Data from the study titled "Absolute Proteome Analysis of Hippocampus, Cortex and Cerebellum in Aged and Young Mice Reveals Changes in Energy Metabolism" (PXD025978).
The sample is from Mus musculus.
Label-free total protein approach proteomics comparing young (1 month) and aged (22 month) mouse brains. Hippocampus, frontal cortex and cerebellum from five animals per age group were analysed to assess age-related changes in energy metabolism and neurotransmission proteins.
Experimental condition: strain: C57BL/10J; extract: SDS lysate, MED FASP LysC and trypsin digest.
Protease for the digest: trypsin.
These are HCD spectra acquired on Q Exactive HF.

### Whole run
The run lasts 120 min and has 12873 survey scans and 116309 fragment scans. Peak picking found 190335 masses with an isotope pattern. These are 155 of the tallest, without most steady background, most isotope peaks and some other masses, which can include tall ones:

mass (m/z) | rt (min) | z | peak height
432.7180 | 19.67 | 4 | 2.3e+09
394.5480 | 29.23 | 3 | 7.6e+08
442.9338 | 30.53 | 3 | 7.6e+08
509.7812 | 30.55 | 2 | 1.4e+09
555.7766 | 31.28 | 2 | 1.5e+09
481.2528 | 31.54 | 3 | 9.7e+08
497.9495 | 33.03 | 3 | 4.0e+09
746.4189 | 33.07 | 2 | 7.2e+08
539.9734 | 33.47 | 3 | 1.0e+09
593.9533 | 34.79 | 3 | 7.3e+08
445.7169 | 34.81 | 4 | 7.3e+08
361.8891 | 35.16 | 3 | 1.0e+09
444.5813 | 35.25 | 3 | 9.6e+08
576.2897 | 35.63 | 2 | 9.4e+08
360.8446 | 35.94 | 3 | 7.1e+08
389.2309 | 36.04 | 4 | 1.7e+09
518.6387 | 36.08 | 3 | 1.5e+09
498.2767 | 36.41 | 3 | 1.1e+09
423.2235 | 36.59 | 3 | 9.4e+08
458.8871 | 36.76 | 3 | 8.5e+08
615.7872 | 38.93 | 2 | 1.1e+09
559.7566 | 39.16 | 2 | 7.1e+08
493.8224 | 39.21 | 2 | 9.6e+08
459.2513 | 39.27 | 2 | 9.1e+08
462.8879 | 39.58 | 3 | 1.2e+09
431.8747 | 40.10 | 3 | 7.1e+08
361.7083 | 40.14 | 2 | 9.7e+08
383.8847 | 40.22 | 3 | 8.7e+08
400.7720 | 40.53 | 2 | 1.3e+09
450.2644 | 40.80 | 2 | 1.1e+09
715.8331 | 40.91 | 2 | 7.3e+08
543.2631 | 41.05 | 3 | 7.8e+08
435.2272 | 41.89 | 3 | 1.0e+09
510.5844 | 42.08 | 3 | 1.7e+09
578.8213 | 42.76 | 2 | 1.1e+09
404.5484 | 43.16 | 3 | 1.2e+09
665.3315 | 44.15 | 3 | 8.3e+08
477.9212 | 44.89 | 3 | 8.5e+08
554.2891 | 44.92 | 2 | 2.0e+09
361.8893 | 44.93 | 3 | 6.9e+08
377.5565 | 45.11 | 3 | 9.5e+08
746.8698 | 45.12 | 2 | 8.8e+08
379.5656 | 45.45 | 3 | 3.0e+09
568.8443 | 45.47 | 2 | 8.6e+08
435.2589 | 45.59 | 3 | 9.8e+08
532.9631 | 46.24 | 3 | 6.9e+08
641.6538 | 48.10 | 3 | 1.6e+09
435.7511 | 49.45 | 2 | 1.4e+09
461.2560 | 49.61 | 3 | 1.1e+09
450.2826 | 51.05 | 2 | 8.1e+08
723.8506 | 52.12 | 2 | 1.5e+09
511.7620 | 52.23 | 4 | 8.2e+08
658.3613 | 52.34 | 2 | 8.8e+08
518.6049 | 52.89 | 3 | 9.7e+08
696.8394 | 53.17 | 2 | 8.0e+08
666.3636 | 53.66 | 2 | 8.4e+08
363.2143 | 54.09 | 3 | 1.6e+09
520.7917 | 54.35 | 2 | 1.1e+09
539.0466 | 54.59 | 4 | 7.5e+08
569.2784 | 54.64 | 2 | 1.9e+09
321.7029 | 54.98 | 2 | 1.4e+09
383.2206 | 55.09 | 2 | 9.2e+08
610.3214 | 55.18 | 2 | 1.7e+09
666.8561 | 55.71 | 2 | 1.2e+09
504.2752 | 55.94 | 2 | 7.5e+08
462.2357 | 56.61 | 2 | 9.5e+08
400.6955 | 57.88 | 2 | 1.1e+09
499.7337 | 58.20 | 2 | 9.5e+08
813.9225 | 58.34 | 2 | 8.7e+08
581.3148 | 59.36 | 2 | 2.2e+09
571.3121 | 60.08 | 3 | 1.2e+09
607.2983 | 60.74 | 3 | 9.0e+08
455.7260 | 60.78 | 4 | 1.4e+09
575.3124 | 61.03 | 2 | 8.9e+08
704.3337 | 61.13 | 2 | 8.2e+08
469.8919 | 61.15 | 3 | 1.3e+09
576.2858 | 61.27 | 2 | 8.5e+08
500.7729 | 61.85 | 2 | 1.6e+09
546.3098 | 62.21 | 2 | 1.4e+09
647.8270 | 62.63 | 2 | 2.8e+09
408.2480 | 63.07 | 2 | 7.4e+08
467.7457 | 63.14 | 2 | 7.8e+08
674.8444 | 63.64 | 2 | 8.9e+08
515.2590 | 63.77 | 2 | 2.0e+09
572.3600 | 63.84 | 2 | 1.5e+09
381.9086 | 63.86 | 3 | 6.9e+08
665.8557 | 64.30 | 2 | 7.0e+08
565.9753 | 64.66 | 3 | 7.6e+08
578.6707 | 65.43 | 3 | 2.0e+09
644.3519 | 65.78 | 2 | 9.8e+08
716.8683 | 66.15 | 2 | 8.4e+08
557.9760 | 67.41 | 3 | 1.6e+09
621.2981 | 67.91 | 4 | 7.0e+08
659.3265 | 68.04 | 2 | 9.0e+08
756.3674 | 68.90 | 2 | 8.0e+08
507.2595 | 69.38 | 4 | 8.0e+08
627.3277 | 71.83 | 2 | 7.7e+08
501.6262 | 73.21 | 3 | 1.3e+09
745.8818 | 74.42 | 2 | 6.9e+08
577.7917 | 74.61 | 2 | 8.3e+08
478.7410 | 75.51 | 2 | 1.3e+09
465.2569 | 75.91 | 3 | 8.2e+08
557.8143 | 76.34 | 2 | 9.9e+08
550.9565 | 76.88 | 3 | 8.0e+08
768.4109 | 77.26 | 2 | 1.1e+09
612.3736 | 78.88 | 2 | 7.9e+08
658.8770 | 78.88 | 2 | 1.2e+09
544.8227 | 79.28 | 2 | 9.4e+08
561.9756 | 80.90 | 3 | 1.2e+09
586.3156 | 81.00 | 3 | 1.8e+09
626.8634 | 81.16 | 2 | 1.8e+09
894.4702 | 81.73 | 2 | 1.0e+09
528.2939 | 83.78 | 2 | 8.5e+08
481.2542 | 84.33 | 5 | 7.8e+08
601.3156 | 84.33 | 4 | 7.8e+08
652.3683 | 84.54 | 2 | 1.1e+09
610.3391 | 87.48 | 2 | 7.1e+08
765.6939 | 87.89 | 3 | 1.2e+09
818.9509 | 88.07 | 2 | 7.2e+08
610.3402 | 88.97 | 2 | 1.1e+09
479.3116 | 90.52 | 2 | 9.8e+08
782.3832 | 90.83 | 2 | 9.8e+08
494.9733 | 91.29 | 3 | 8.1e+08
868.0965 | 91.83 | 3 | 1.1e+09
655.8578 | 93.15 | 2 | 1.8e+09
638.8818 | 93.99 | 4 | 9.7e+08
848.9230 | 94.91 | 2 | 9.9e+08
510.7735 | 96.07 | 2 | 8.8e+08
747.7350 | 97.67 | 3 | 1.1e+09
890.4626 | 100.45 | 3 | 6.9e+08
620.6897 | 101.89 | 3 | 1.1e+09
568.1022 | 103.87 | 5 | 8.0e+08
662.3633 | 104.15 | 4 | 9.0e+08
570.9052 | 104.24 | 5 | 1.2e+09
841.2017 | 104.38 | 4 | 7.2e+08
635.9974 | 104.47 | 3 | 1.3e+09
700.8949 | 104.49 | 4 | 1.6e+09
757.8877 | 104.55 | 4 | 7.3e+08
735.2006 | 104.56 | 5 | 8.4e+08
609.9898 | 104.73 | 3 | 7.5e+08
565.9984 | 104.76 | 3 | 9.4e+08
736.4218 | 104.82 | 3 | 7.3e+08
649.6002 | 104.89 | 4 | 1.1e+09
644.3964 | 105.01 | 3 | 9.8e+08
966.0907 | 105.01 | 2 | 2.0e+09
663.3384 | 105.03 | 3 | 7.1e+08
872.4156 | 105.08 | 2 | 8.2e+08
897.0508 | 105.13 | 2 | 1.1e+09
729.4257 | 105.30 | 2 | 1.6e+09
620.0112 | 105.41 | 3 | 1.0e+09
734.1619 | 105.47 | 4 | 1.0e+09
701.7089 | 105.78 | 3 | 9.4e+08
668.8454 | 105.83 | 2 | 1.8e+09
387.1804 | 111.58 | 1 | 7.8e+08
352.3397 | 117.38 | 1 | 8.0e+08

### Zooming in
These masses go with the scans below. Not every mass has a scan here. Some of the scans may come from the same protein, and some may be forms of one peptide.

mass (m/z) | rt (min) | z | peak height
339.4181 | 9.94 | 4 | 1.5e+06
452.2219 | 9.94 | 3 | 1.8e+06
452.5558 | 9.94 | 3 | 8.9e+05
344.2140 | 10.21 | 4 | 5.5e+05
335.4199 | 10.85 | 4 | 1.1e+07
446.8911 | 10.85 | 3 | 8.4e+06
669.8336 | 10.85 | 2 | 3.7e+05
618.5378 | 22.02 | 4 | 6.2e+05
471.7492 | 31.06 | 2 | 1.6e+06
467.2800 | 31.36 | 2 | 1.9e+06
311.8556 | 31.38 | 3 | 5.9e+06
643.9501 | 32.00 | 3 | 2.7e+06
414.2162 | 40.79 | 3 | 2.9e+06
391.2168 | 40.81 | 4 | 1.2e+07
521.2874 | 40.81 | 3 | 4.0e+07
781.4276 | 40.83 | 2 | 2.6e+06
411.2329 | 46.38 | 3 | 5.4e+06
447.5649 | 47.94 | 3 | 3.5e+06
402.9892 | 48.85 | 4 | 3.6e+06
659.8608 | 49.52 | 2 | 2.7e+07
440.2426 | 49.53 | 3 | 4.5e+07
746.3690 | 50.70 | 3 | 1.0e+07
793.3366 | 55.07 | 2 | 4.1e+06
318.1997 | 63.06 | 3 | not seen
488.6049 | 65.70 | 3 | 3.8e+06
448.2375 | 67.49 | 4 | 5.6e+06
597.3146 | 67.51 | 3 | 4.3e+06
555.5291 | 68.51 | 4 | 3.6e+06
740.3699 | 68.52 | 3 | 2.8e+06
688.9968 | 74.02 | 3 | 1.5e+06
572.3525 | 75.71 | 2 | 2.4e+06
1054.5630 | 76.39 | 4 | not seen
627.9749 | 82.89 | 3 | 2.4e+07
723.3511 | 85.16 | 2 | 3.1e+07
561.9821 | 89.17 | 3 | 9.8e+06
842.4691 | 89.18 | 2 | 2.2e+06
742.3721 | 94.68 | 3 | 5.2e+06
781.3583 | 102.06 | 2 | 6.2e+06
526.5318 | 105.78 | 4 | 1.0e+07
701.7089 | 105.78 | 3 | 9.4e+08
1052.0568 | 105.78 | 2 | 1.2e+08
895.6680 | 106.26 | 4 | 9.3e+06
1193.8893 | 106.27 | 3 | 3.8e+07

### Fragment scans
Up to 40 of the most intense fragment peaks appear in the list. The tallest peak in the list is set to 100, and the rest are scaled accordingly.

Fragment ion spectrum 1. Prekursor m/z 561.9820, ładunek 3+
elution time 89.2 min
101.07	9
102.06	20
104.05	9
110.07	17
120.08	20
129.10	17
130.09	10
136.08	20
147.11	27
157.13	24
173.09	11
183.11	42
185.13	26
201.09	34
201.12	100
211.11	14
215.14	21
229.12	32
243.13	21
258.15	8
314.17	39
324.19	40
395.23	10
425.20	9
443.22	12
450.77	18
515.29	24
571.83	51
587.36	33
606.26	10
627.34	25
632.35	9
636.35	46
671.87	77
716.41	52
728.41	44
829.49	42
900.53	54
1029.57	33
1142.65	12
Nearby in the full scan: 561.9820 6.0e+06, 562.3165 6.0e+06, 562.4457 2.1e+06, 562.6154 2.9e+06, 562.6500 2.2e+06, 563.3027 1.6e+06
Peak assignments: 147.11 is y1 +K, 587.36 is y5, 716.41 is y6 +E, 829.49 is y7 +L, 900.53 is y8 +A, 450.77 is y8++, 1029.57 is y9 +E, 515.29 is y9++, 1142.65 is y10 +L, 571.83 is y10++, 636.35 is y11++ +E, 671.87 is y12++ +A, 728.41 is y13++ +L, 229.12 is b2 +EV, 129.10 is y1-H2O, 130.09 is y1-NH3, 258.15 is y2-NH3, 627.34 is y11-H2O++, 211.11 is b2-H2O, 324.19 is b3-H2O, 395.23 is b4-H2O, 102.06 is a1, 201.12 is a2, 157.13 is internal LA-CO, 173.09 is internal AE-CO, 185.13 is internal LA, 201.09 is internal AE, 215.14 is internal EL-CO, 243.13 is internal EL, 314.17 is internal LAE, 101.07 is imm Q
Shortlist:
#1 EVLAELEALEGRVQK | 0.99
From: Phosphoenolpyruvate carboxykinase [GTP], mitochondrial (Pck2, Q8BH04)

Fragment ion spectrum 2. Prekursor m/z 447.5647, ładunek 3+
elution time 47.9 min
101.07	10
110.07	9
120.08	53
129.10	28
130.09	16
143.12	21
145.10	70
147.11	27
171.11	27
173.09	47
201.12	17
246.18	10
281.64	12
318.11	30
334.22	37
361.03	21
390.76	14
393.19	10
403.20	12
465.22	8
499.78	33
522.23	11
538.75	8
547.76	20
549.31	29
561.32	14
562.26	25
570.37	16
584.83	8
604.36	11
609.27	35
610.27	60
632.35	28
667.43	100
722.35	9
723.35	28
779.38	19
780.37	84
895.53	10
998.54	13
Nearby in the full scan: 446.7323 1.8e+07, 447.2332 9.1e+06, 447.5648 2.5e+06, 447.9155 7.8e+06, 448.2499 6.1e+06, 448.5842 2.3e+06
Peak assignments: 147.11 is y1 +K, 465.22 is y5, 562.26 is y6 +P, 281.64 is y6++, 780.37 is y8 +AF, 561.32 is b5, 632.35 is b6 +A, 129.10 is y1-H2O, 130.09 is y1-NH3, 120.08 is imm F
Shortlist:
#1 RYVAAAFPSACGK | 0.90
From: Phosphoenolpyruvate carboxykinase [GTP], mitochondrial (Pck2, Q8BH04)
Likely interfering peptide: LGLSEMSR, 2+, precursor 446.73. Ions: 171.11 is b2, 393.19 is y3, 522.23 is y4, 609.27 is y5, 722.35 is y6, 779.38 is y7

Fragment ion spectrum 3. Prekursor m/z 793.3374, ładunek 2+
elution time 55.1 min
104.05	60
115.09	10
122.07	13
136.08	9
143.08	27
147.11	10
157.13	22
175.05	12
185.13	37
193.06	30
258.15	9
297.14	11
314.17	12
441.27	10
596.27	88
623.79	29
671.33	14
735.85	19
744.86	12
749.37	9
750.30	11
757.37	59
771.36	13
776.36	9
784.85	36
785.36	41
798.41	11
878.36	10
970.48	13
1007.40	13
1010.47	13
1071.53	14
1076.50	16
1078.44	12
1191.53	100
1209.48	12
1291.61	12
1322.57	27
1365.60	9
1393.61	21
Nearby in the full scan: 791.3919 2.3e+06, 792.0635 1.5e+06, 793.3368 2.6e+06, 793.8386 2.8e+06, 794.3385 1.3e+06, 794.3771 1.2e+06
Peak assignments: 193.06 is y2 +AC, 185.13 is b2 +LA, 314.17 is b3 +E, 798.41 is b7, 1076.50 is b9 +YD, 1191.53 is b10 +D, 596.27 is b10++, 1322.57 is b11 +M, 1393.61 is b12 +A, 175.05 is y2-H2O, 157.13 is a2, 115.09 is internal AA-CO, 143.08 is internal AA, 104.05 is imm M, 136.08 is imm Y
Shortlist:
#1 LAEQAERYDDMAAC | 0.99
From: 14-3-3 protein zeta/delta (Ywhaz, P63101)

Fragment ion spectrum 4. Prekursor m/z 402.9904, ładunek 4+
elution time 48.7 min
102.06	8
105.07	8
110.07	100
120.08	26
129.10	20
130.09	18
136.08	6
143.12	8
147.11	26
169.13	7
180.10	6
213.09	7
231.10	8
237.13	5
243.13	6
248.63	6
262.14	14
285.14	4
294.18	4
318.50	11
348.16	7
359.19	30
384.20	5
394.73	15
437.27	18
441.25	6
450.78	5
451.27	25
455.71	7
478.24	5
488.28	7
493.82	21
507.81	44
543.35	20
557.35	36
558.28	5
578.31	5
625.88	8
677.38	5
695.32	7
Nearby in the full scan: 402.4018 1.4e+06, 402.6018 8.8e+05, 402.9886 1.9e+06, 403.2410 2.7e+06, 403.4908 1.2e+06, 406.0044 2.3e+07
Peak assignments: 147.11 is y1 +K, 262.14 is y2 +D, 359.19 is y3 +P, 180.10 is y3++, 248.63 is y4++ +H, 394.73 is b6++, 451.27 is b7++ +I, 507.81 is b8++ +L, 557.35 is b9++ +V, 625.88 is b10++ +H, 488.28 is b12+++ +PD, 129.10 is y1-H2O, 130.09 is y1-NH3, 213.09 is internal PD, 237.13 is internal VH, 110.07 is imm H, 120.08 is imm F
Shortlist:
#1 RFRQLSILVHPDK | 0.99
From: DnaJ homolog subfamily C member 8 (Dnajc8, Q6NZB0)

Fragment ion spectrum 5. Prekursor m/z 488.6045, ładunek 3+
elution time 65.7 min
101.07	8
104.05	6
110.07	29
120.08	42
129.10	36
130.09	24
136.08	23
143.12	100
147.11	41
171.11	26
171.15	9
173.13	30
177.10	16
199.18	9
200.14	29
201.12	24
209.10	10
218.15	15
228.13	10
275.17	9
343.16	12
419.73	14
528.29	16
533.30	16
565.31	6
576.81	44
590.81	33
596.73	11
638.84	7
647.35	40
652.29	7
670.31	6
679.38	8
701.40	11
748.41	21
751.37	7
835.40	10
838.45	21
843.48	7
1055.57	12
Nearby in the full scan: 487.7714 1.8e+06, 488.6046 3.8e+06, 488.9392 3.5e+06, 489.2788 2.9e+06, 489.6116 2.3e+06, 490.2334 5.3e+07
Peak assignments: 147.11 is y1 +K, 218.15 is y2 +A, 701.40 is y6, 838.45 is y7 +H, 419.73 is y7++, 533.30 is y9++ +NL, 590.81 is y10++ +D, 647.35 is y11++ +L, 171.11 is b2 +GL, 129.10 is y1-H2O, 130.09 is y1-NH3, 200.14 is y2-H2O, 201.12 is y2-NH3, 638.84 is y11-NH3++, 143.12 is a2, 228.13 is internal NL, 343.16 is internal LDN, 101.07 is imm Q, 110.07 is imm H
Shortlist:
#1 GLLDNLHQNIQAK | 0.99
From: Type II inositol 3,4-bisphosphate 4-phosphatase (Inpp4b, Q6P1Y8)

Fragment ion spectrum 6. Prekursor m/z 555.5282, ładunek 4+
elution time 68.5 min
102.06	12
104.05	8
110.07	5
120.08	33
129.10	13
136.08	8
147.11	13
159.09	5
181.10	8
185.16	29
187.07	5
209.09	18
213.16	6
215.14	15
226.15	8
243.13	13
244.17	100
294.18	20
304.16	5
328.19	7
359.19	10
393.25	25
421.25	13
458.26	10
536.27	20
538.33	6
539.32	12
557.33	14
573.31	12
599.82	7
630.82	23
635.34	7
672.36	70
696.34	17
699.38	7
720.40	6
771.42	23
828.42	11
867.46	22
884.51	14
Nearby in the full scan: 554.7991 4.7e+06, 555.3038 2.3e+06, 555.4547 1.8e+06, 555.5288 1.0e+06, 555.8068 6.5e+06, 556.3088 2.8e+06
Peak assignments: 304.16 is y2 +ER, 573.31 is y9++, 630.82 is y10++ +D, 696.34 is y11++ +M, 699.38 is b7, 828.42 is b8 +E, 120.08 is b2-NH3++, 102.06 is imm E, 104.05 is imm M
Shortlist:
#1 RVLGESGEMDALRIQMEER | 0.90
From: Sodium channel protein type 2 subunit alpha (Scn2a, B1AWN6) (or a close relative)

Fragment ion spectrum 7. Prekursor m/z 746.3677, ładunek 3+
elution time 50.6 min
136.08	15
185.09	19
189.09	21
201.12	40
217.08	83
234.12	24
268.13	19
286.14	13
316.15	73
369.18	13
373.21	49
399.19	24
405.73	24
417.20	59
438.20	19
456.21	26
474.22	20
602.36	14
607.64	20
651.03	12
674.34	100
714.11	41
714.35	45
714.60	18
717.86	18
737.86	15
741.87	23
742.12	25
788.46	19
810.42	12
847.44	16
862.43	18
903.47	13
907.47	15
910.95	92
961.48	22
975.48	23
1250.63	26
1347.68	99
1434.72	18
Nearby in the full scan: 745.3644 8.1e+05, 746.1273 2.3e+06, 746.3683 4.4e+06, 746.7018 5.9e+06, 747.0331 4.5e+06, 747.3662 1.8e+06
Peak assignments: 373.21 is y3 +PEK, 602.36 is y5 +TK, 788.46 is y7 +SV, 903.47 is y8 +D, 1250.63 is y11 +PSY, 1347.68 is y12 +P, 674.34 is y12++, 1434.72 is y13 +S, 717.86 is y13++, 862.43 is y16++ +STT, 910.95 is y17++ +P, 961.48 is y18++ +T, 217.08 is b2 +TD, 316.15 is b3 +V, 417.20 is b4 +T, 399.19 is b4-H2O, 189.09 is a2, 185.09 is internal PS, 201.12 is internal VT, 268.13 is internal TPS-H2O, 286.14 is internal TPS, 369.18 is internal SPPS, 474.22 is internal PSTTS, 136.08 is imm Y
Shortlist:
#1 TDVTPSTTSPPSYDSVTKPEK | 0.99
From: Sodium channel protein type 2 subunit alpha (Scn2a, B1AWN6)

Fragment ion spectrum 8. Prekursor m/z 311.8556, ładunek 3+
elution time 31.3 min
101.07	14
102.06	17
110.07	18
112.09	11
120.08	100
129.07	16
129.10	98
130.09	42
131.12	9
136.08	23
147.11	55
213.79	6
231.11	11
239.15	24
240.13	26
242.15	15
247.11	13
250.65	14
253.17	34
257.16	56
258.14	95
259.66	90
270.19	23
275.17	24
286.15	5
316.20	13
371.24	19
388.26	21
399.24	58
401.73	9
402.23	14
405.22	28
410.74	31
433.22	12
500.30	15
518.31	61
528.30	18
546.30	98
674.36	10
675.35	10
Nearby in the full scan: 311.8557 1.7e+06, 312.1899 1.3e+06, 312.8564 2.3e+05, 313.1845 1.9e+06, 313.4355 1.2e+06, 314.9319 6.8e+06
Peak assignments: 147.11 is y1 +K, 275.17 is y2 +Q, 388.26 is y3 +I, 410.74 is y6++ +REF, 270.19 is b2 +IR, 399.24 is b3 +E, 546.30 is b4 +F, 129.10 is y1-H2O, 130.09 is y1-NH3, 257.16 is y2-H2O, 258.14 is y2-NH3, 401.73 is y6-H2O++, 402.23 is y6-NH3++, 253.17 is b2-NH3, 528.30 is b4-H2O, 371.24 is a3, 518.31 is a4, 242.15 is internal IQ, 286.15 is internal RE, 433.22 is internal REF, 101.07 is imm Q, 102.06 is imm E, 112.09 is imm R-NH3, 120.08 is imm F
Shortlist:
#1 IREFIQK | 0.98
From: Sodium channel protein type 2 subunit alpha (Scn2a, B1AWN6) (or a close relative)

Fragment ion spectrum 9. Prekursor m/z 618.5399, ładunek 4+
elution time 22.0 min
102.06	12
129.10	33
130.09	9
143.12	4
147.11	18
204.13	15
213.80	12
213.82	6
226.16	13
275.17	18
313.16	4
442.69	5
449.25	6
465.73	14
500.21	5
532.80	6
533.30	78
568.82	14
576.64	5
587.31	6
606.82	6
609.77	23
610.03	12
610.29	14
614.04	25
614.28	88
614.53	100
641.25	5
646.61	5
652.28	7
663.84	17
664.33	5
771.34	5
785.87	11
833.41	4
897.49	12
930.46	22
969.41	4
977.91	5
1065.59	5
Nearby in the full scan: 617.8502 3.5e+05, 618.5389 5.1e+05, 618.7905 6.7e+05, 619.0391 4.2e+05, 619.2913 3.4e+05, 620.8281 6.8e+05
Peak assignments: 147.11 is y1 +K, 204.13 is y2 +G, 275.17 is y3 +A, 833.41 is y8, 930.46 is y9 +P, 465.73 is y9++, 606.82 is y12++ +GPK, 663.84 is y13++ +N, 785.87 is y15++ +DE, 771.34 is b13++, 977.91 is b17++, 652.28 is b17+++, 129.10 is y1-H2O, 130.09 is y1-NH3, 442.69 is b7-NH3++, 500.21 is b8-NH3++, 969.41 is b17-NH3++, 614.04 is precursor-H2O++++, 614.28 is precursor-NH3++++, 226.16 is internal PK, 102.06 is imm E, 614.53 is precursor-NH3++++ isotope
Shortlist:
#1 QERKDEDDENGPKPNSDLEAGK | 0.90
From: Sodium channel protein type 2 subunit alpha (Scn2a, B1AWN6)

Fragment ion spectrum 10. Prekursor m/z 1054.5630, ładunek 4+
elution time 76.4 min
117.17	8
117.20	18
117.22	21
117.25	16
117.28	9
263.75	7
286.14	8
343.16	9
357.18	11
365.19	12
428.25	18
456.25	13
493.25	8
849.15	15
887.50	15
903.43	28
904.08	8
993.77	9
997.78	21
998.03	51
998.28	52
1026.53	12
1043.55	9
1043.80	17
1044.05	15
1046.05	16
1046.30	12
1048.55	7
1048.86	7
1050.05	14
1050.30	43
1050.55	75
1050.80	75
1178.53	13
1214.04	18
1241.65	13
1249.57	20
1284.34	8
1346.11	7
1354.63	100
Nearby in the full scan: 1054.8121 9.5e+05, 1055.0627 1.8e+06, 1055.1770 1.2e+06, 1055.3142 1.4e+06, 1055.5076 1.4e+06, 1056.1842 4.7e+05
Peak assignments: none made
Shortlist: no confident match

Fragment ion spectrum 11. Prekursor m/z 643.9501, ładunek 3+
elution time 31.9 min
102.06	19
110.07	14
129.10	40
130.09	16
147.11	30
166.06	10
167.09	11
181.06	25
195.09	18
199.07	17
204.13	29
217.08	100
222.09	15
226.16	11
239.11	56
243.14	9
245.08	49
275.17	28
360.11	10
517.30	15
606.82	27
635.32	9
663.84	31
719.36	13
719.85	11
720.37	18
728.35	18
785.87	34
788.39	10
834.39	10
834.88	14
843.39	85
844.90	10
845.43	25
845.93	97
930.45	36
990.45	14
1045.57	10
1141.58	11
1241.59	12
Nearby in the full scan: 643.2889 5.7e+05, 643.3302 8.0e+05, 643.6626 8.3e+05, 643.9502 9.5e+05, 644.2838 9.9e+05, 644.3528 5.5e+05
Against scan 9, the neutral mass is about 541.30 Da lighter. Shared peaks include that scan's y1, y2, y3, y9, y12++, y13++ and y15++.
Peak assignments: 147.11 is y1 +K, 204.13 is y2 +G, 275.17 is y3 +A, 517.30 is y5 +LE, 719.36 is y7 +SD, 930.45 is y9 +PN, 606.82 is y12++ +GPK, 663.84 is y13++ +N, 728.35 is y14++ +E, 785.87 is y15++ +D, 843.39 is y16++ +D, 245.08 is b2 +DE, 360.11 is b3 +D, 129.10 is y1-H2O, 130.09 is y1-NH3, 834.39 is y16-H2O++, 834.88 is y16-NH3++, 217.08 is a2, 226.16 is internal PK, 243.14 is internal LE, 102.06 is imm E
Shortlist:
#1 DEDDENGPKPNSDLEAGK | 0.99
From: Sodium channel protein type 2 subunit alpha (Scn2a, B1AWN6)

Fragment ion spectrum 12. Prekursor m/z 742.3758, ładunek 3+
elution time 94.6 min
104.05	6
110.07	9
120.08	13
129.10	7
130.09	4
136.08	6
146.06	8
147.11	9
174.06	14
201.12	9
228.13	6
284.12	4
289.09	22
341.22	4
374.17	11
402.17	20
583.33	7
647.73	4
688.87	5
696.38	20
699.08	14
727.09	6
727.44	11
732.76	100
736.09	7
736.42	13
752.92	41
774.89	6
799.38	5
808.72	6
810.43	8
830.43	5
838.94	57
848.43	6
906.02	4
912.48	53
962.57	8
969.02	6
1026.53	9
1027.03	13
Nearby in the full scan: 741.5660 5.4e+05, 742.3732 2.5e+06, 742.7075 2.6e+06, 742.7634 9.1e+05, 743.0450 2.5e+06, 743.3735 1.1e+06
Peak assignments: 147.11 is y1 +K, 583.33 is y11++, 696.38 is y13++ +PE, 752.92 is y14++ +L, 810.43 is y15++ +D, 838.94 is y16++ +G, 912.48 is y17++ +F, 969.02 is y18++ +L, 1026.53 is y19++ +D, 174.06 is b1 +[Acetyl]-M, 289.09 is b2 +D, 402.17 is b3 +L, 129.10 is y1-H2O, 130.09 is y1-NH3, 830.43 is y16-NH3++, 146.06 is a1, 374.17 is a3, 104.05 is imm M, 120.08 is imm F, 1027.03 is y19++ isotope
Shortlist:
#1 [Acetyl]-MDLFGDLPEPERAPRPSAGK | 0.90
From: Integrin-linked kinase-associated serine/threonine phosphatase 2C (Ilkap, Q8R0F6)

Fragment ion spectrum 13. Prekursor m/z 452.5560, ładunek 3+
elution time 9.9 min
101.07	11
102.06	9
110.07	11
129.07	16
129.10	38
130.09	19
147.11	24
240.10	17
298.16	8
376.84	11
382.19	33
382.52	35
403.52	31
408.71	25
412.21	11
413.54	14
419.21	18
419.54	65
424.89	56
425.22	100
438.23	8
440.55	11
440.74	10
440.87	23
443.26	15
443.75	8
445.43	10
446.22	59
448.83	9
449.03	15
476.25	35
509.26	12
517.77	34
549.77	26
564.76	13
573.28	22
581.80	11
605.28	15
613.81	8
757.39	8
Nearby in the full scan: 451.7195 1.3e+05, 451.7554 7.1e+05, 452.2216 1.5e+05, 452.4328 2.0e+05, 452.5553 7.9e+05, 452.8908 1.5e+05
Peak assignments: 147.11 is y1 +K, 298.16 is y4++ +YRE, 440.74 is y6++ +RE, 476.25 is y7++ +A, 549.77 is y8++ +M[Oxidation], 613.81 is y9++ +Q, 129.10 is y1-H2O, 130.09 is y1-NH3, 517.77 is y8-CH4SO++, 581.80 is y9-CH4SO++, 605.28 is y9-NH3++, 240.10 is b2-NH3, 101.07 is a1, 446.22 is precursor-H2O+++, 102.06 is imm E
Shortlist:
#1 QQM[Oxidation]AREYREK with an M+1 precursor | 0.98
From: 14-3-3 protein zeta/delta (Ywhaz, P63101)

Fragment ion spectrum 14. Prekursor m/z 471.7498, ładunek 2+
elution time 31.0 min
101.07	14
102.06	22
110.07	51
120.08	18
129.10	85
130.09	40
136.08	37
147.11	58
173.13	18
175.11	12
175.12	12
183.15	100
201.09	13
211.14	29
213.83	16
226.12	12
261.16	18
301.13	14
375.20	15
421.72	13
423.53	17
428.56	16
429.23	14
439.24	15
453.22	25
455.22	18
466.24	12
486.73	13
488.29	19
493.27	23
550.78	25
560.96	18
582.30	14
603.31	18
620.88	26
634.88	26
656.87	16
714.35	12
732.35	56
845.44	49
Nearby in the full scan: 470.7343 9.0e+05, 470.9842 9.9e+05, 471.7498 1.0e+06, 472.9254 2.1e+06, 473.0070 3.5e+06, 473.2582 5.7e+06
Peak assignments: 147.11 is y1 +K, 261.16 is y2 +N, 375.20 is y3 +N, 488.29 is y4 +L, 603.31 is y5 +D, 732.35 is y6 +E, 845.44 is y7 +L, 211.14 is b2 +PL, 129.10 is y1-H2O, 130.09 is y1-NH3, 714.35 is y6-H2O, 183.15 is a2, 102.06 is imm E
Shortlist:
#1 PLEDLNNK | 0.99
From: Sodium channel protein type 2 subunit alpha (Scn2a, B1AWN6)

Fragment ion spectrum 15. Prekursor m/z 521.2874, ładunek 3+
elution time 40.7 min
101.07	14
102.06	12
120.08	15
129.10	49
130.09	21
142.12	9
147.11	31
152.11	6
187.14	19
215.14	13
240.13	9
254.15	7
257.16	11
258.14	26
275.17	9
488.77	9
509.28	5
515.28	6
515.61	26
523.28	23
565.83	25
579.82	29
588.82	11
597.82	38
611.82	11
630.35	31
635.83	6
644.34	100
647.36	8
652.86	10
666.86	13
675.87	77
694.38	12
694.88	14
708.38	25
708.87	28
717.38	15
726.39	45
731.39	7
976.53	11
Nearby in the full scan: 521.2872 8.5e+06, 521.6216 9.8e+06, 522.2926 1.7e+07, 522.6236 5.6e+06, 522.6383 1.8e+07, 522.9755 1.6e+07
Peak assignments: 147.11 is y1 +K, 275.17 is y2 +Q, 523.28 is b9++, 579.82 is b10++ +I, 644.34 is b11++ +E, 708.38 is b12++ +Q, 129.10 is y1-H2O, 130.09 is y1-NH3, 257.16 is y2-H2O, 258.14 is y2-NH3, 694.38 is y12-H2O++, 635.83 is b11-NH3++, 515.28 is precursor-H2O+++, 515.61 is precursor-NH3+++, 101.07 is imm Q, 102.06 is imm E, 694.88 is y12-H2O++ isotope, 708.87 is b12++ isotope
Shortlist:
#1 RSSWRVVSSIEQK | 0.90
From: 14-3-3 protein zeta/delta (Ywhaz, P63101)

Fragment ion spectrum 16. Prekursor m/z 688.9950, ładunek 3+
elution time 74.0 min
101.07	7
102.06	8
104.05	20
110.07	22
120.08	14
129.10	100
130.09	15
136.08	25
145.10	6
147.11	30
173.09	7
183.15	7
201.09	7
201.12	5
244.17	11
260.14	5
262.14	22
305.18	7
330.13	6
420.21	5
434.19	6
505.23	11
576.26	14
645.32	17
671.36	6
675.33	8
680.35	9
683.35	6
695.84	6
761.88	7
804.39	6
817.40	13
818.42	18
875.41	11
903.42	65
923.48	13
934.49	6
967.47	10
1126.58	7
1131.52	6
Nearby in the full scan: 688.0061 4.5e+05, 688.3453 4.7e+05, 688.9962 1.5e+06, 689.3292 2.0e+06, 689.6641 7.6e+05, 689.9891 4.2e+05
Peak assignments: 147.11 is y1 +K, 262.14 is y2 +D, 434.19 is y4 +GD, 505.23 is y5 +A, 576.26 is y6 +A, 675.33 is y7 +V, 875.41 is y9 +AE, 817.40 is y14++, 903.42 is y16++ +GD, 967.47 is y17++ +K, 645.32 is y17+++, 260.14 is b2 +MK, 129.10 is y1-H2O, 130.09 is y1-NH3, 173.09 is internal AE-CO, 201.09 is internal AE, 102.06 is imm E, 104.05 is imm M, 136.08 is imm Y
Shortlist:
#1 MKGDYYRYLAEVAAGDDK | 0.99
From: 14-3-3 protein zeta/delta (Ywhaz, P63101)

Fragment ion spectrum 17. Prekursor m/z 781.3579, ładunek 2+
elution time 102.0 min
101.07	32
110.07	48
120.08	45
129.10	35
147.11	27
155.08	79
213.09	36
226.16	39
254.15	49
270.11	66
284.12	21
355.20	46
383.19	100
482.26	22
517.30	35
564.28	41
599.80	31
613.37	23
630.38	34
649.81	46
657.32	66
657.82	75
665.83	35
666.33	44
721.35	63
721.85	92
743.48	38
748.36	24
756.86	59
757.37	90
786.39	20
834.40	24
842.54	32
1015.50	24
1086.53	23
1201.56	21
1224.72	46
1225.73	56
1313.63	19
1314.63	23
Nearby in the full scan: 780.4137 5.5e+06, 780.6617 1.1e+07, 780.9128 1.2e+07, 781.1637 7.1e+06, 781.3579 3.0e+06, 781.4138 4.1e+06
Peak assignments: 147.11 is y1 +K, 786.39 is y6, 1015.50 is y8 +TQ, 1086.53 is y9 +A, 1201.56 is y10 +D, 649.81 is y11++ +P, 129.10 is y1-H2O, 101.07 is imm Q, 120.08 is imm F
Shortlist:
#1 FDPDATQFIEFCK with an M+1 precursor | 0.90
From: Sodium channel protein type 2 subunit alpha (Scn2a, B1AWN6) (or a close relative)

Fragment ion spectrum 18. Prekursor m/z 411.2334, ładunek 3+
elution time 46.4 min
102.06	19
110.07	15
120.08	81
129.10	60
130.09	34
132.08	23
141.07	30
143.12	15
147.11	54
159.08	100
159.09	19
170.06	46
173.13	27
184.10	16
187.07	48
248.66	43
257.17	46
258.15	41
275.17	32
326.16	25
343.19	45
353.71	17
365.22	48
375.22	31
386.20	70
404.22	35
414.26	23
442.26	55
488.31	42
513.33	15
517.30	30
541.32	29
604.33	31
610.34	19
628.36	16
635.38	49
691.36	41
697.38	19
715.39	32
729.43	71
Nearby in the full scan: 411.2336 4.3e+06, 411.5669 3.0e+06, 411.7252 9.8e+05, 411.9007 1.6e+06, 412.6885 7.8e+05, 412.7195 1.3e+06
Peak assignments: 147.11 is y1 +K, 275.17 is y2 +Q, 404.22 is y3 +E, 517.30 is y4 +I, 604.33 is y5 +S, 691.36 is y6 +S, 343.19 is b2 +WR, 442.26 is b3 +V, 541.32 is b4 +V, 628.36 is b5 +S, 715.39 is b6 +S, 129.10 is y1-H2O, 130.09 is y1-NH3, 258.15 is y2-NH3, 386.20 is y3-H2O, 326.16 is b2-NH3, 610.34 is b5-H2O, 697.38 is b6-H2O, 414.26 is a3, 513.33 is a4, 102.06 is imm E, 159.09 is imm W
Shortlist:
#1 WRVVSSIEQK | 0.99
From: 14-3-3 protein zeta/delta (Ywhaz, P63101)

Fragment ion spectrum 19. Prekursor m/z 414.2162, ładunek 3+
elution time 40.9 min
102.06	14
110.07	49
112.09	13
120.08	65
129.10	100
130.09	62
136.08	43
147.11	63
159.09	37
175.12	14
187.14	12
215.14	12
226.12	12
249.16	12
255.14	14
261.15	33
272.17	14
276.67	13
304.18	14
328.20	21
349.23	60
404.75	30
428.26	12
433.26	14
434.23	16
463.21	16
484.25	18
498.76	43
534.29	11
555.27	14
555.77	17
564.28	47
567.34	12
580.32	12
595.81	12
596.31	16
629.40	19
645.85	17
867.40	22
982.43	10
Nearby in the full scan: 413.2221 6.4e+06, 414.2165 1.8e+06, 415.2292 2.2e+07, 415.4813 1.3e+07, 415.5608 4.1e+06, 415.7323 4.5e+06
Peak assignments: 147.11 is y1 +K, 261.15 is y2 +N, 463.21 is y4 +SD, 564.28 is y9++, 433.26 is b3 +LYR, 580.32 is b4 +F, 129.10 is y1-H2O, 130.09 is y1-NH3, 555.27 is y9-H2O++, 555.77 is y9-NH3++, 249.16 is a2, 112.09 is imm R-NH3, 120.08 is imm F, 136.08 is imm Y
Shortlist:
#1 LYRFPTSDNK | 0.99
From: Type II inositol 3,4-bisphosphate 4-phosphatase (Inpp4b, Q6P1Y8)

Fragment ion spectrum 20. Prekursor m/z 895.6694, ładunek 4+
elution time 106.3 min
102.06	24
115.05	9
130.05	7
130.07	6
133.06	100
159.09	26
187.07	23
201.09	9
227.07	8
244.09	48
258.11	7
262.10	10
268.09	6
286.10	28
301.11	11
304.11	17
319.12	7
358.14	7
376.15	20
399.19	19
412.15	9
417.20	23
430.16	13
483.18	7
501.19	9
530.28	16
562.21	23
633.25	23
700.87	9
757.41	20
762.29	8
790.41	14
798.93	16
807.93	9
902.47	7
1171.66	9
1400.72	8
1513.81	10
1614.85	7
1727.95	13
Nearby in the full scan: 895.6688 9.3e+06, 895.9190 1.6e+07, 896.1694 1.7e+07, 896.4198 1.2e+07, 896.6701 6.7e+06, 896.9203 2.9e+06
Peak assignments: 133.06 is y1 +N, 262.10 is y2 +E, 319.12 is y3 +G, 376.15 is y4 +G, 562.21 is y6 +GE, 633.25 is y7 +A, 762.29 is y8 +E, 304.11 is b3 +DST, 417.20 is b4 +L, 530.28 is b5 +I, 902.47 is b8 +MQL, 1171.66 is b10 +LR, 1400.72 is b12 +DN, 700.87 is b12++, 1513.81 is b13 +L, 757.41 is b13++, 1614.85 is b14 +T, 807.93 is b14++, 1727.95 is b15 +L, 115.05 is y1-H2O, 244.09 is y2-H2O, 301.11 is y3-H2O, 358.14 is y4-H2O, 286.10 is b3-H2O, 399.19 is b4-H2O, 798.93 is b14-H2O++, 187.07 is internal GE, 201.09 is internal EA, 258.11 is internal EAG, 430.16 is internal QGDE, 102.06 is imm E, 159.09 is imm W
Shortlist:
#1 DSTLIMQLLRDNLTLWTSDTQGDEAEAGEGGEN | 0.99
From: 14-3-3 protein zeta/delta (Ywhaz, P63101)

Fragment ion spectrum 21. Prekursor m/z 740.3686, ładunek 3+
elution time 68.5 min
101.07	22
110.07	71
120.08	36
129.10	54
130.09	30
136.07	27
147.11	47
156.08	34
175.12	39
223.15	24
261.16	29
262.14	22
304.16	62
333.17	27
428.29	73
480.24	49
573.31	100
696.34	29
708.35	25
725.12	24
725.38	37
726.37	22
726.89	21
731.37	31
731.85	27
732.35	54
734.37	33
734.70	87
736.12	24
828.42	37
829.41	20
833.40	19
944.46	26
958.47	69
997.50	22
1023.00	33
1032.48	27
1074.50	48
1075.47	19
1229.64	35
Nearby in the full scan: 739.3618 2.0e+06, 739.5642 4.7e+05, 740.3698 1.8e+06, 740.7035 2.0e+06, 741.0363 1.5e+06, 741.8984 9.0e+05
The same neutral mass as scan 6, at another charge and at about the same time. The peaks in common include scan 6's b8, y2, y9++ and y11++.
Peak assignments: 175.12 is y1 +R, 304.16 is y2 +E, 573.31 is y9++, 696.34 is y11++ +MD, 828.42 is b8, 1074.50 is b10 +MD, 958.47 is b17++, 1023.00 is b18++ +E, 944.46 is y7-NH3, 120.08 is b2-NH3++, 734.37 is precursor-H2O+++, 734.70 is precursor-NH3+++, 101.07 is imm Q
Shortlist:
#1 RVLGESGEMDALRIQMEER | 0.60
From: Sodium channel protein type 2 subunit alpha (Scn2a, B1AWN6) (or a close relative), if the peptide is right

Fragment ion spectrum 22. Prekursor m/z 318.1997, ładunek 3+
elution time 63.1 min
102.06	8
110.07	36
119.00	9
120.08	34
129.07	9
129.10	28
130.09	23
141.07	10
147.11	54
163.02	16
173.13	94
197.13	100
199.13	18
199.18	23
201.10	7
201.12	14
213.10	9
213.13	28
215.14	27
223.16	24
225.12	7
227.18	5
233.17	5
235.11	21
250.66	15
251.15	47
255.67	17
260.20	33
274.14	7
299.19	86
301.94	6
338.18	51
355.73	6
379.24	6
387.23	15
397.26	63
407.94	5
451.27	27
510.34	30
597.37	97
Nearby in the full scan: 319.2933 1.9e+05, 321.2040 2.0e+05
Peak assignments: 147.11 is y1 +K, 260.20 is y2 +I, 397.26 is y3 +H, 199.13 is y3++, 510.34 is y4 +L, 255.67 is y4++, 597.37 is y5 +S, 299.19 is y5++, 355.73 is y6++ +I, 129.10 is y1-H2O, 130.09 is y1-NH3, 225.12 is b2-H2O, 102.06 is a1, 215.14 is a2, 173.13 is internal IS-CO, 199.18 is internal LI-CO, 201.12 is internal IS, 223.16 is internal LH-CO, 227.18 is internal LI, 251.15 is internal LH, 338.18 is internal SLH, 451.27 is internal ISLH, 110.07 is imm H
Shortlist:
#1 ELISLHIK | 0.99
From: Type II inositol 3,4-bisphosphate 4-phosphatase (Inpp4b, Q6P1Y8)

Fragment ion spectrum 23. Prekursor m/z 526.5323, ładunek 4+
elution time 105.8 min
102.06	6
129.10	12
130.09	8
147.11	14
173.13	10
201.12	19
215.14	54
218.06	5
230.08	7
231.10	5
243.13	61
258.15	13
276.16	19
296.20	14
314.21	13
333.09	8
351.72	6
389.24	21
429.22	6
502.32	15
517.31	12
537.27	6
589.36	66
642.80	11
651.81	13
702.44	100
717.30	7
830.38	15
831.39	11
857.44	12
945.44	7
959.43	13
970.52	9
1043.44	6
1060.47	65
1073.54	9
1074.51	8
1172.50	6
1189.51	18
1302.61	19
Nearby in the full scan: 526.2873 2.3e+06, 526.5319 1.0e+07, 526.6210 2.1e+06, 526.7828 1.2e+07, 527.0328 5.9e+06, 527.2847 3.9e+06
Peak assignments: 147.11 is y1 +K, 276.16 is y2 +E, 389.24 is y3 +L, 502.32 is y4 +L, 589.36 is y5 +S, 702.44 is y6 +L, 351.72 is y6++, 243.13 is b2 +IE, 857.44 is b7, 429.22 is b7++, 970.52 is b8 +I, 1073.54 is b9 +C, 537.27 is b9++, 1302.61 is b11 +ND, 651.81 is b11++, 129.10 is y1-H2O, 130.09 is y1-NH3, 258.15 is y2-H2O, 642.80 is b11-H2O++, 215.14 is a2, 173.13 is internal LS-CO, 201.12 is internal LS, 218.06 is internal CN, 230.08 is internal ND, 231.10 is internal ET, 296.20 is internal LSL-H2O, 314.21 is internal LSL, 333.09 is internal CND, 102.06 is imm E
Shortlist:
#1 IETELRDICNDVLSLLEK | 0.99
From: 14-3-3 protein zeta/delta (Ywhaz, P63101)

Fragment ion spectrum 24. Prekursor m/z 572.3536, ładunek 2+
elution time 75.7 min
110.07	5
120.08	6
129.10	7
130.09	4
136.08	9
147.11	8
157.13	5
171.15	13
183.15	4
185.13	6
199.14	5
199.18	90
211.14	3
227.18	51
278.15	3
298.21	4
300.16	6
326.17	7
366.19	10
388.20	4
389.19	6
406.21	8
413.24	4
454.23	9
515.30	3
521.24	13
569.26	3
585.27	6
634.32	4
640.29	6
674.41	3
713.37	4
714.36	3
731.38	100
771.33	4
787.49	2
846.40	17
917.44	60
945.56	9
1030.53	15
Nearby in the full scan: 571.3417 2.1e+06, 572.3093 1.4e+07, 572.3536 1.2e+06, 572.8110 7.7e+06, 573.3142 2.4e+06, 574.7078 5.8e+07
Peak assignments: 147.11 is y1 +K, 674.41 is y6, 787.49 is y7 +I, 945.56 is y9 +GT, 199.14 is b2 +VV, 129.10 is y1-H2O, 130.09 is y1-NH3, 171.15 is a2
Shortlist:
#1 VVGTIEVSLVK | 0.90
From: Type II inositol 3,4-bisphosphate 4-phosphatase (Inpp4b, Q6P1Y8)

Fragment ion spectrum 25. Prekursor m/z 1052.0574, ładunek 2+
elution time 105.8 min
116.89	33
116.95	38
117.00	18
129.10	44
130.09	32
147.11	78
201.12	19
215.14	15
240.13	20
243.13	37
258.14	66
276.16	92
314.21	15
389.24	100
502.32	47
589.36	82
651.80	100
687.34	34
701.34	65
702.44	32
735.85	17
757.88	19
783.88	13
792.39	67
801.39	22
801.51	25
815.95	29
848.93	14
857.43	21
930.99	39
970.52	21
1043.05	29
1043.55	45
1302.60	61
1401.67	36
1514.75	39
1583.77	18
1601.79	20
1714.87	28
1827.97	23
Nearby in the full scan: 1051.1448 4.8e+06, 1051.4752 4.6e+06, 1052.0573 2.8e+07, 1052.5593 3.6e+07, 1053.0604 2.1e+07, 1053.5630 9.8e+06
The same neutral mass as scan 23, in a different charge state and at about the same time. The peaks in common include that scan's b11, b11++, y1, y2, y3, y4, y5 and y6.
Peak assignments: 147.11 is y1 +K, 276.16 is y2 +E, 389.24 is y3 +L, 502.32 is y4 +L, 589.36 is y5 +S, 702.44 is y6 +L, 801.51 is y7 +V, 815.95 is y14++, 930.99 is y16++ +TE, 243.13 is b2 +IE, 857.43 is b7, 970.52 is b8 +I, 1302.60 is b11 +CND, 651.80 is b11++, 1401.67 is b12 +V, 701.34 is b12++, 1514.75 is b13 +L, 757.88 is b13++, 1601.79 is b14 +S, 801.39 is b14++, 1714.87 is b15 +L, 129.10 is y1-H2O, 130.09 is y1-NH3, 258.14 is y2-H2O, 1583.77 is b14-H2O, 792.39 is b14-H2O++, 848.93 is b15-H2O++, 215.14 is a2, 1043.05 is precursor-H2O++, 1043.55 is precursor-NH3++, 201.12 is internal LS, 314.21 is internal LSL
Shortlist:
#1 IETELRDICNDVLSLLEK | 0.99
From: 14-3-3 protein zeta/delta (Ywhaz, P63101)

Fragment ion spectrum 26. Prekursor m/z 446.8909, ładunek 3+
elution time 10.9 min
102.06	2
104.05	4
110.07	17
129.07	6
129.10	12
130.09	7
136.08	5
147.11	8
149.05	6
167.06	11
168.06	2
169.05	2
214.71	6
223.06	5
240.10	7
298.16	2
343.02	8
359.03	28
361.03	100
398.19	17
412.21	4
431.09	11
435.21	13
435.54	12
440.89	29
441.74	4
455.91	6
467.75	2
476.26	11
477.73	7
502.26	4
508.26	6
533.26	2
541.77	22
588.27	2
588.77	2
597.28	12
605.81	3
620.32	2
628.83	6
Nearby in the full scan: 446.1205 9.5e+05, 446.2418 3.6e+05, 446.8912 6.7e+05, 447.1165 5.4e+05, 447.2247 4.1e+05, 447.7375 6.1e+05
Peak assignments: 147.11 is y1 +K, 298.16 is y4++ +YRE, 476.26 is y7++ +ARE, 541.77 is y8++ +M, 605.81 is y9++ +Q, 129.10 is y1-H2O, 130.09 is y1-NH3, 467.75 is y7-NH3++, 533.26 is y8-NH3++, 240.10 is b2-NH3, 588.27 is b9-NH3++, 440.89 is precursor-H2O+++, 102.06 is imm E, 104.05 is imm M, 136.08 is imm Y
Shortlist:
#1 QQMAREYREK | 0.99
From: 14-3-3 protein zeta/delta (Ywhaz, P63101)

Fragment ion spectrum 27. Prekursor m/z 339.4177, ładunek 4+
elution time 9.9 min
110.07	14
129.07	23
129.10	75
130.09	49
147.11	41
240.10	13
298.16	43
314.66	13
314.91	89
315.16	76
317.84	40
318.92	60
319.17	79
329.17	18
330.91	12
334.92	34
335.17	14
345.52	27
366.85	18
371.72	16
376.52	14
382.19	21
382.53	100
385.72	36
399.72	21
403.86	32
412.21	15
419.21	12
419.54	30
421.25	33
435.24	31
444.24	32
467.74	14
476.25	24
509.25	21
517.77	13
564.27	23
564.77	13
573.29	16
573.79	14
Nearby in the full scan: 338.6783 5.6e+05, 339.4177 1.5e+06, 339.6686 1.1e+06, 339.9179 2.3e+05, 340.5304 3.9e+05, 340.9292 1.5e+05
Relative to scan 26, this peptide measures about 15.99 Da heavier. Recurring here: scan 26's y1, y4++ and y7++.
Peak assignments: 147.11 is y1 +K, 298.16 is y4++ +YRE, 476.25 is y7++ +ARE, 317.84 is y7+++, 366.85 is y8+++ +M[Oxidation], 129.10 is y1-H2O, 130.09 is y1-NH3, 467.74 is y7-NH3++, 240.10 is b2-NH3, 334.92 is precursor-H2O++++, 335.17 is precursor-NH3++++
Shortlist:
#1 QQM[Oxidation]AREYREK | 0.90
From: 14-3-3 protein zeta/delta (Ywhaz, P63101)

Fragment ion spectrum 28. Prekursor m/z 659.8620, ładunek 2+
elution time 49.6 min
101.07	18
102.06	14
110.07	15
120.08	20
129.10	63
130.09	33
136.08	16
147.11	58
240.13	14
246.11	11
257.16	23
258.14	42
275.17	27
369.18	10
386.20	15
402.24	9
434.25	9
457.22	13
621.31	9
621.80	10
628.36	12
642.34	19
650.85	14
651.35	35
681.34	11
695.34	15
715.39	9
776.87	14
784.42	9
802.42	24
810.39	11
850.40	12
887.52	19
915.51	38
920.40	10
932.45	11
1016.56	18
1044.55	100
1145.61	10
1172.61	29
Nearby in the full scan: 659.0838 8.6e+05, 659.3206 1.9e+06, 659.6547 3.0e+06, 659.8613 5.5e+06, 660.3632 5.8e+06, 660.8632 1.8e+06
Against scan 18, this peptide measures about 87.03 Da heavier. Recurring here: that scan's y1 and y2. Moved by the same mass: scan 18's b4 to 628.36 (b5 here), b5 to 715.39 (b6 here), b6 to 802.42 (b7 here).
Peak assignments: 147.11 is y1 +K, 275.17 is y2 +Q, 628.36 is b5, 715.39 is b6 +S, 802.42 is b7 +S, 915.51 is b8 +I, 1044.55 is b9 +E, 1172.61 is b10 +Q, 129.10 is y1-H2O, 130.09 is y1-NH3, 257.16 is y2-H2O, 258.14 is y2-NH3, 386.20 is y3-H2O, 784.42 is b7-H2O, 887.52 is a8, 1016.56 is a9, 650.85 is precursor-H2O++, 651.35 is precursor-NH3++, 101.07 is imm Q, 102.06 is imm E
Shortlist:
#1 SWRVVSSIEQK | 0.99
From: 14-3-3 protein zeta/delta (Ywhaz, P63101)

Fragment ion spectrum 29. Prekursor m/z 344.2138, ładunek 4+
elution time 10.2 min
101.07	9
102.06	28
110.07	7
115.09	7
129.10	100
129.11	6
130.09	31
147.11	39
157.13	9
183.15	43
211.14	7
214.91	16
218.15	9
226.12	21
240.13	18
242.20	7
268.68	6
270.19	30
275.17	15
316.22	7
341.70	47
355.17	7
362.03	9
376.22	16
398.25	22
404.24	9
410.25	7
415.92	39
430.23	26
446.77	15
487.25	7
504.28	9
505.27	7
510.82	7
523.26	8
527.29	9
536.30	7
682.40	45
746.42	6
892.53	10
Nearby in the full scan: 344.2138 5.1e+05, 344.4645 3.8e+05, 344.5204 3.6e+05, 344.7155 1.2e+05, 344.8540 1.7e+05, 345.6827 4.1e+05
Peak assignments: 147.11 is y1 +K, 682.40 is y6, 341.70 is y6++, 398.25 is y7++ +I, 446.77 is y8++ +P, 510.82 is y9++ +K, 415.92 is y11+++ +PQ, 129.10 is y1-H2O, 130.09 is y1-NH3, 536.30 is internal PRPAN, 101.07 is imm Q, 129.11 is imm R
Shortlist:
#1 KPQKPIPRPANK | 0.90
From: Sodium channel protein type 2 subunit alpha (Scn2a, B1AWN6) (or a close relative)

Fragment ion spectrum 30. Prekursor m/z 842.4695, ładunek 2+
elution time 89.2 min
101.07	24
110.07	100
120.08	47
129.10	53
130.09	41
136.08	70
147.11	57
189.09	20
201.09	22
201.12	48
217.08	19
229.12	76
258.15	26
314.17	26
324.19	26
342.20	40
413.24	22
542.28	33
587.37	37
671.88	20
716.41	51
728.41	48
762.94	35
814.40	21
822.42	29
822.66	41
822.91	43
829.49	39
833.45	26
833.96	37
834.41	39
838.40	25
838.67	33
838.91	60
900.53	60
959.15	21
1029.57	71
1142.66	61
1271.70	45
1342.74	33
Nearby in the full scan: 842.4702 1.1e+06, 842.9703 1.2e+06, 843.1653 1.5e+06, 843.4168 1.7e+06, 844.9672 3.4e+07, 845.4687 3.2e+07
Same neutral mass as scan 1, at another charge and at about the same time. Recurring here: scan 1's y5, y6, y7, y8, y9, y10, y12++ and y13++.
Peak assignments: 147.11 is y1 +K, 587.37 is y5, 716.41 is y6 +E, 829.49 is y7 +L, 900.53 is y8 +A, 1029.57 is y9 +E, 1142.66 is y10 +L, 1271.70 is y11 +E, 1342.74 is y12 +A, 671.88 is y12++, 728.41 is y13++ +L, 229.12 is b2 +EV, 342.20 is b3 +L, 413.24 is b4 +A, 542.28 is b5 +E, 129.10 is y1-H2O, 130.09 is y1-NH3, 258.15 is y2-NH3, 324.19 is b3-H2O, 201.12 is a2, 833.45 is precursor-H2O++, 833.96 is precursor-NH3++, 201.09 is internal AE, 314.17 is internal LAE, 101.07 is imm Q
Shortlist:
#1 EVLAELEALEGRVQK | 0.99
From: Phosphoenolpyruvate carboxykinase [GTP], mitochondrial (Pck2, Q8BH04)

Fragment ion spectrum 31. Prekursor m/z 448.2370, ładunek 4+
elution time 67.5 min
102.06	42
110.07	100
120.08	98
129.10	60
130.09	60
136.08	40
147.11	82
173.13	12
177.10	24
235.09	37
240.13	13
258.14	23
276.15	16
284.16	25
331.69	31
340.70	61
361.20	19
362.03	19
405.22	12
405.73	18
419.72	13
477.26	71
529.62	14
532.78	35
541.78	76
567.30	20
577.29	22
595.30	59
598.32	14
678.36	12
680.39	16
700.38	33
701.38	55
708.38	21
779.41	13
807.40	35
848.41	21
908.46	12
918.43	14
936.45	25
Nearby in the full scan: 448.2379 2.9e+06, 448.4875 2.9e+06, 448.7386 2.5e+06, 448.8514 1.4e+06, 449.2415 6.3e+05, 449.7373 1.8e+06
Peak assignments: 147.11 is y1 +K, 276.15 is y2 +E, 477.26 is y8++, 598.32 is y10++ +LE, 361.20 is b3 +GFR, 595.30 is b5 +FS, 708.38 is b6 +L, 129.10 is y1-H2O, 130.09 is y1-NH3, 258.14 is y2-H2O, 532.78 is y9-H2O++, 577.29 is b5-H2O, 177.10 is a2, 567.30 is a5, 680.39 is a6, 102.06 is imm E, 120.08 is imm F, 136.08 is imm Y
Shortlist:
#1 GFRFSLEGSRLTYEK | 0.99
From: Sodium channel protein type 2 subunit alpha (Scn2a, B1AWN6)

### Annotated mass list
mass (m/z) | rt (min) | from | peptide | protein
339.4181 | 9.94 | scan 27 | QQM[Oxidation]AREYREK | Ywhaz
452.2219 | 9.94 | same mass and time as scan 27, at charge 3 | QQM[Oxidation]AREYREK | Ywhaz
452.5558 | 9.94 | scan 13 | QQM[Oxidation]AREYREK with an M+1 precursor | Ywhaz
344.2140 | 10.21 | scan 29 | KPQKPIPRPANK | Scn2a (or a close relative)
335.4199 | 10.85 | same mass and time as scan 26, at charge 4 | QQMAREYREK | Ywhaz
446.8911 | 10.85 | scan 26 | QQMAREYREK | Ywhaz
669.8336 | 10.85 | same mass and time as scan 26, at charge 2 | QQMAREYREK | Ywhaz
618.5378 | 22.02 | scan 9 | QERKDEDDENGPKPNSDLEAGK | Scn2a
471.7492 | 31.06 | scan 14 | PLEDLNNK | Scn2a
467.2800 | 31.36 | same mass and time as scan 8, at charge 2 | IREFIQK | Scn2a (or a close relative)
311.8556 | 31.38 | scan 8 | IREFIQK | Scn2a (or a close relative)
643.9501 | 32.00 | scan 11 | DEDDENGPKPNSDLEAGK | Scn2a
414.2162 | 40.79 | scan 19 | LYRFPTSDNK | Inpp4b
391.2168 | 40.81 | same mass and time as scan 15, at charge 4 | RSSWRVVSSIEQK | Ywhaz
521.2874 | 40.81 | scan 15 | RSSWRVVSSIEQK | Ywhaz
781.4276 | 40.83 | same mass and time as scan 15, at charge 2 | RSSWRVVSSIEQK | Ywhaz
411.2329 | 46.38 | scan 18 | WRVVSSIEQK | Ywhaz
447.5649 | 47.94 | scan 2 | RYVAAAFPSACGK | Pck2
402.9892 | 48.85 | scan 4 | RFRQLSILVHPDK | Dnajc8
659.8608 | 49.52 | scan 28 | SWRVVSSIEQK | Ywhaz
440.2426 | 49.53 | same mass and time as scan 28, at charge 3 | SWRVVSSIEQK | Ywhaz
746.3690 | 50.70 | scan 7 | TDVTPSTTSPPSYDSVTKPEK | Scn2a
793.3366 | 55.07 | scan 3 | LAEQAERYDDMAAC | Ywhaz
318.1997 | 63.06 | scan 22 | ELISLHIK | Inpp4b
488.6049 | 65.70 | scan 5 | GLLDNLHQNIQAK | Inpp4b
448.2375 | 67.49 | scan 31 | GFRFSLEGSRLTYEK | Scn2a
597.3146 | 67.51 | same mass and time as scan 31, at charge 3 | GFRFSLEGSRLTYEK | Scn2a
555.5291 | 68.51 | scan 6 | RVLGESGEMDALRIQMEER | Scn2a (or a close relative)
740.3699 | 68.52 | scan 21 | RVLGESGEMDALRIQMEER (uncertain) | Scn2a (or a close relative), if the peptide is right
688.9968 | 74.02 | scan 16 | MKGDYYRYLAEVAAGDDK | Ywhaz
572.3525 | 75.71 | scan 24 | VVGTIEVSLVK | Inpp4b
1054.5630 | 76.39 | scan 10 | unassigned | -
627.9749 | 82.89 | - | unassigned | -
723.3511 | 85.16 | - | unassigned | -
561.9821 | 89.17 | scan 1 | EVLAELEALEGRVQK | Pck2
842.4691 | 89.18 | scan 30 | EVLAELEALEGRVQK | Pck2
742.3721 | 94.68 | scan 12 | [Acetyl]-MDLFGDLPEPERAPRPSAGK | Ilkap
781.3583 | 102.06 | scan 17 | FDPDATQFIEFCK with an M+1 precursor | Scn2a (or a close relative)
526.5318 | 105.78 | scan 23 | IETELRDICNDVLSLLEK | Ywhaz
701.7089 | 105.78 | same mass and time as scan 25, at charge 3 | IETELRDICNDVLSLLEK | Ywhaz
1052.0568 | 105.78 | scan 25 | IETELRDICNDVLSLLEK | Ywhaz
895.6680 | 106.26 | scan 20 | DSTLIMQLLRDNLTLWTSDTQGDEAEAGEGGEN | Ywhaz
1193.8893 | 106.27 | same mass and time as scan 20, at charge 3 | DSTLIMQLLRDNLTLWTSDTQGDEAEAGEGGEN | Ywhaz

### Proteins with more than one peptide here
- Scans 1, 2 and 30: 2 peptides of Phosphoenolpyruvate carboxykinase [GTP], mitochondrial (Pck2, Q8BH04). These scans cover residues 296-308 and 625-639 of its 640 residues.
- Scans 3, 13, 15, 16, 18, 20, 23, 25, 26, 27 and 28: 8 peptides of 14-3-3 protein zeta/delta (Ywhaz, P63101). These scans cover residues 12-25, 56-68, 76-103, 121-138 and 213-245 of its 245 residues.
- Scans 5, 19, 22 and 24: 4 peptides of Type II inositol 3,4-bisphosphate 4-phosphatase (Inpp4b, Q6P1Y8). These scans cover residues 158-168, 221-230, 250-257 and 790-802 of its 924 residues.
- Scans 6, 7, 8, 9, 11, 14, 17, 29 and 31: 9 peptides of Sodium channel protein type 2 subunit alpha (Scn2a, B1AWN6). These scans cover residues 39-60, 536-550, 1022-1028, 1042-1049, 1509-1520, 1806-1818, 1865-1883 and 1964-1984 of its 2006 residues. 4 of the peptides could also come from a close relative. Scan 21 may belong here too.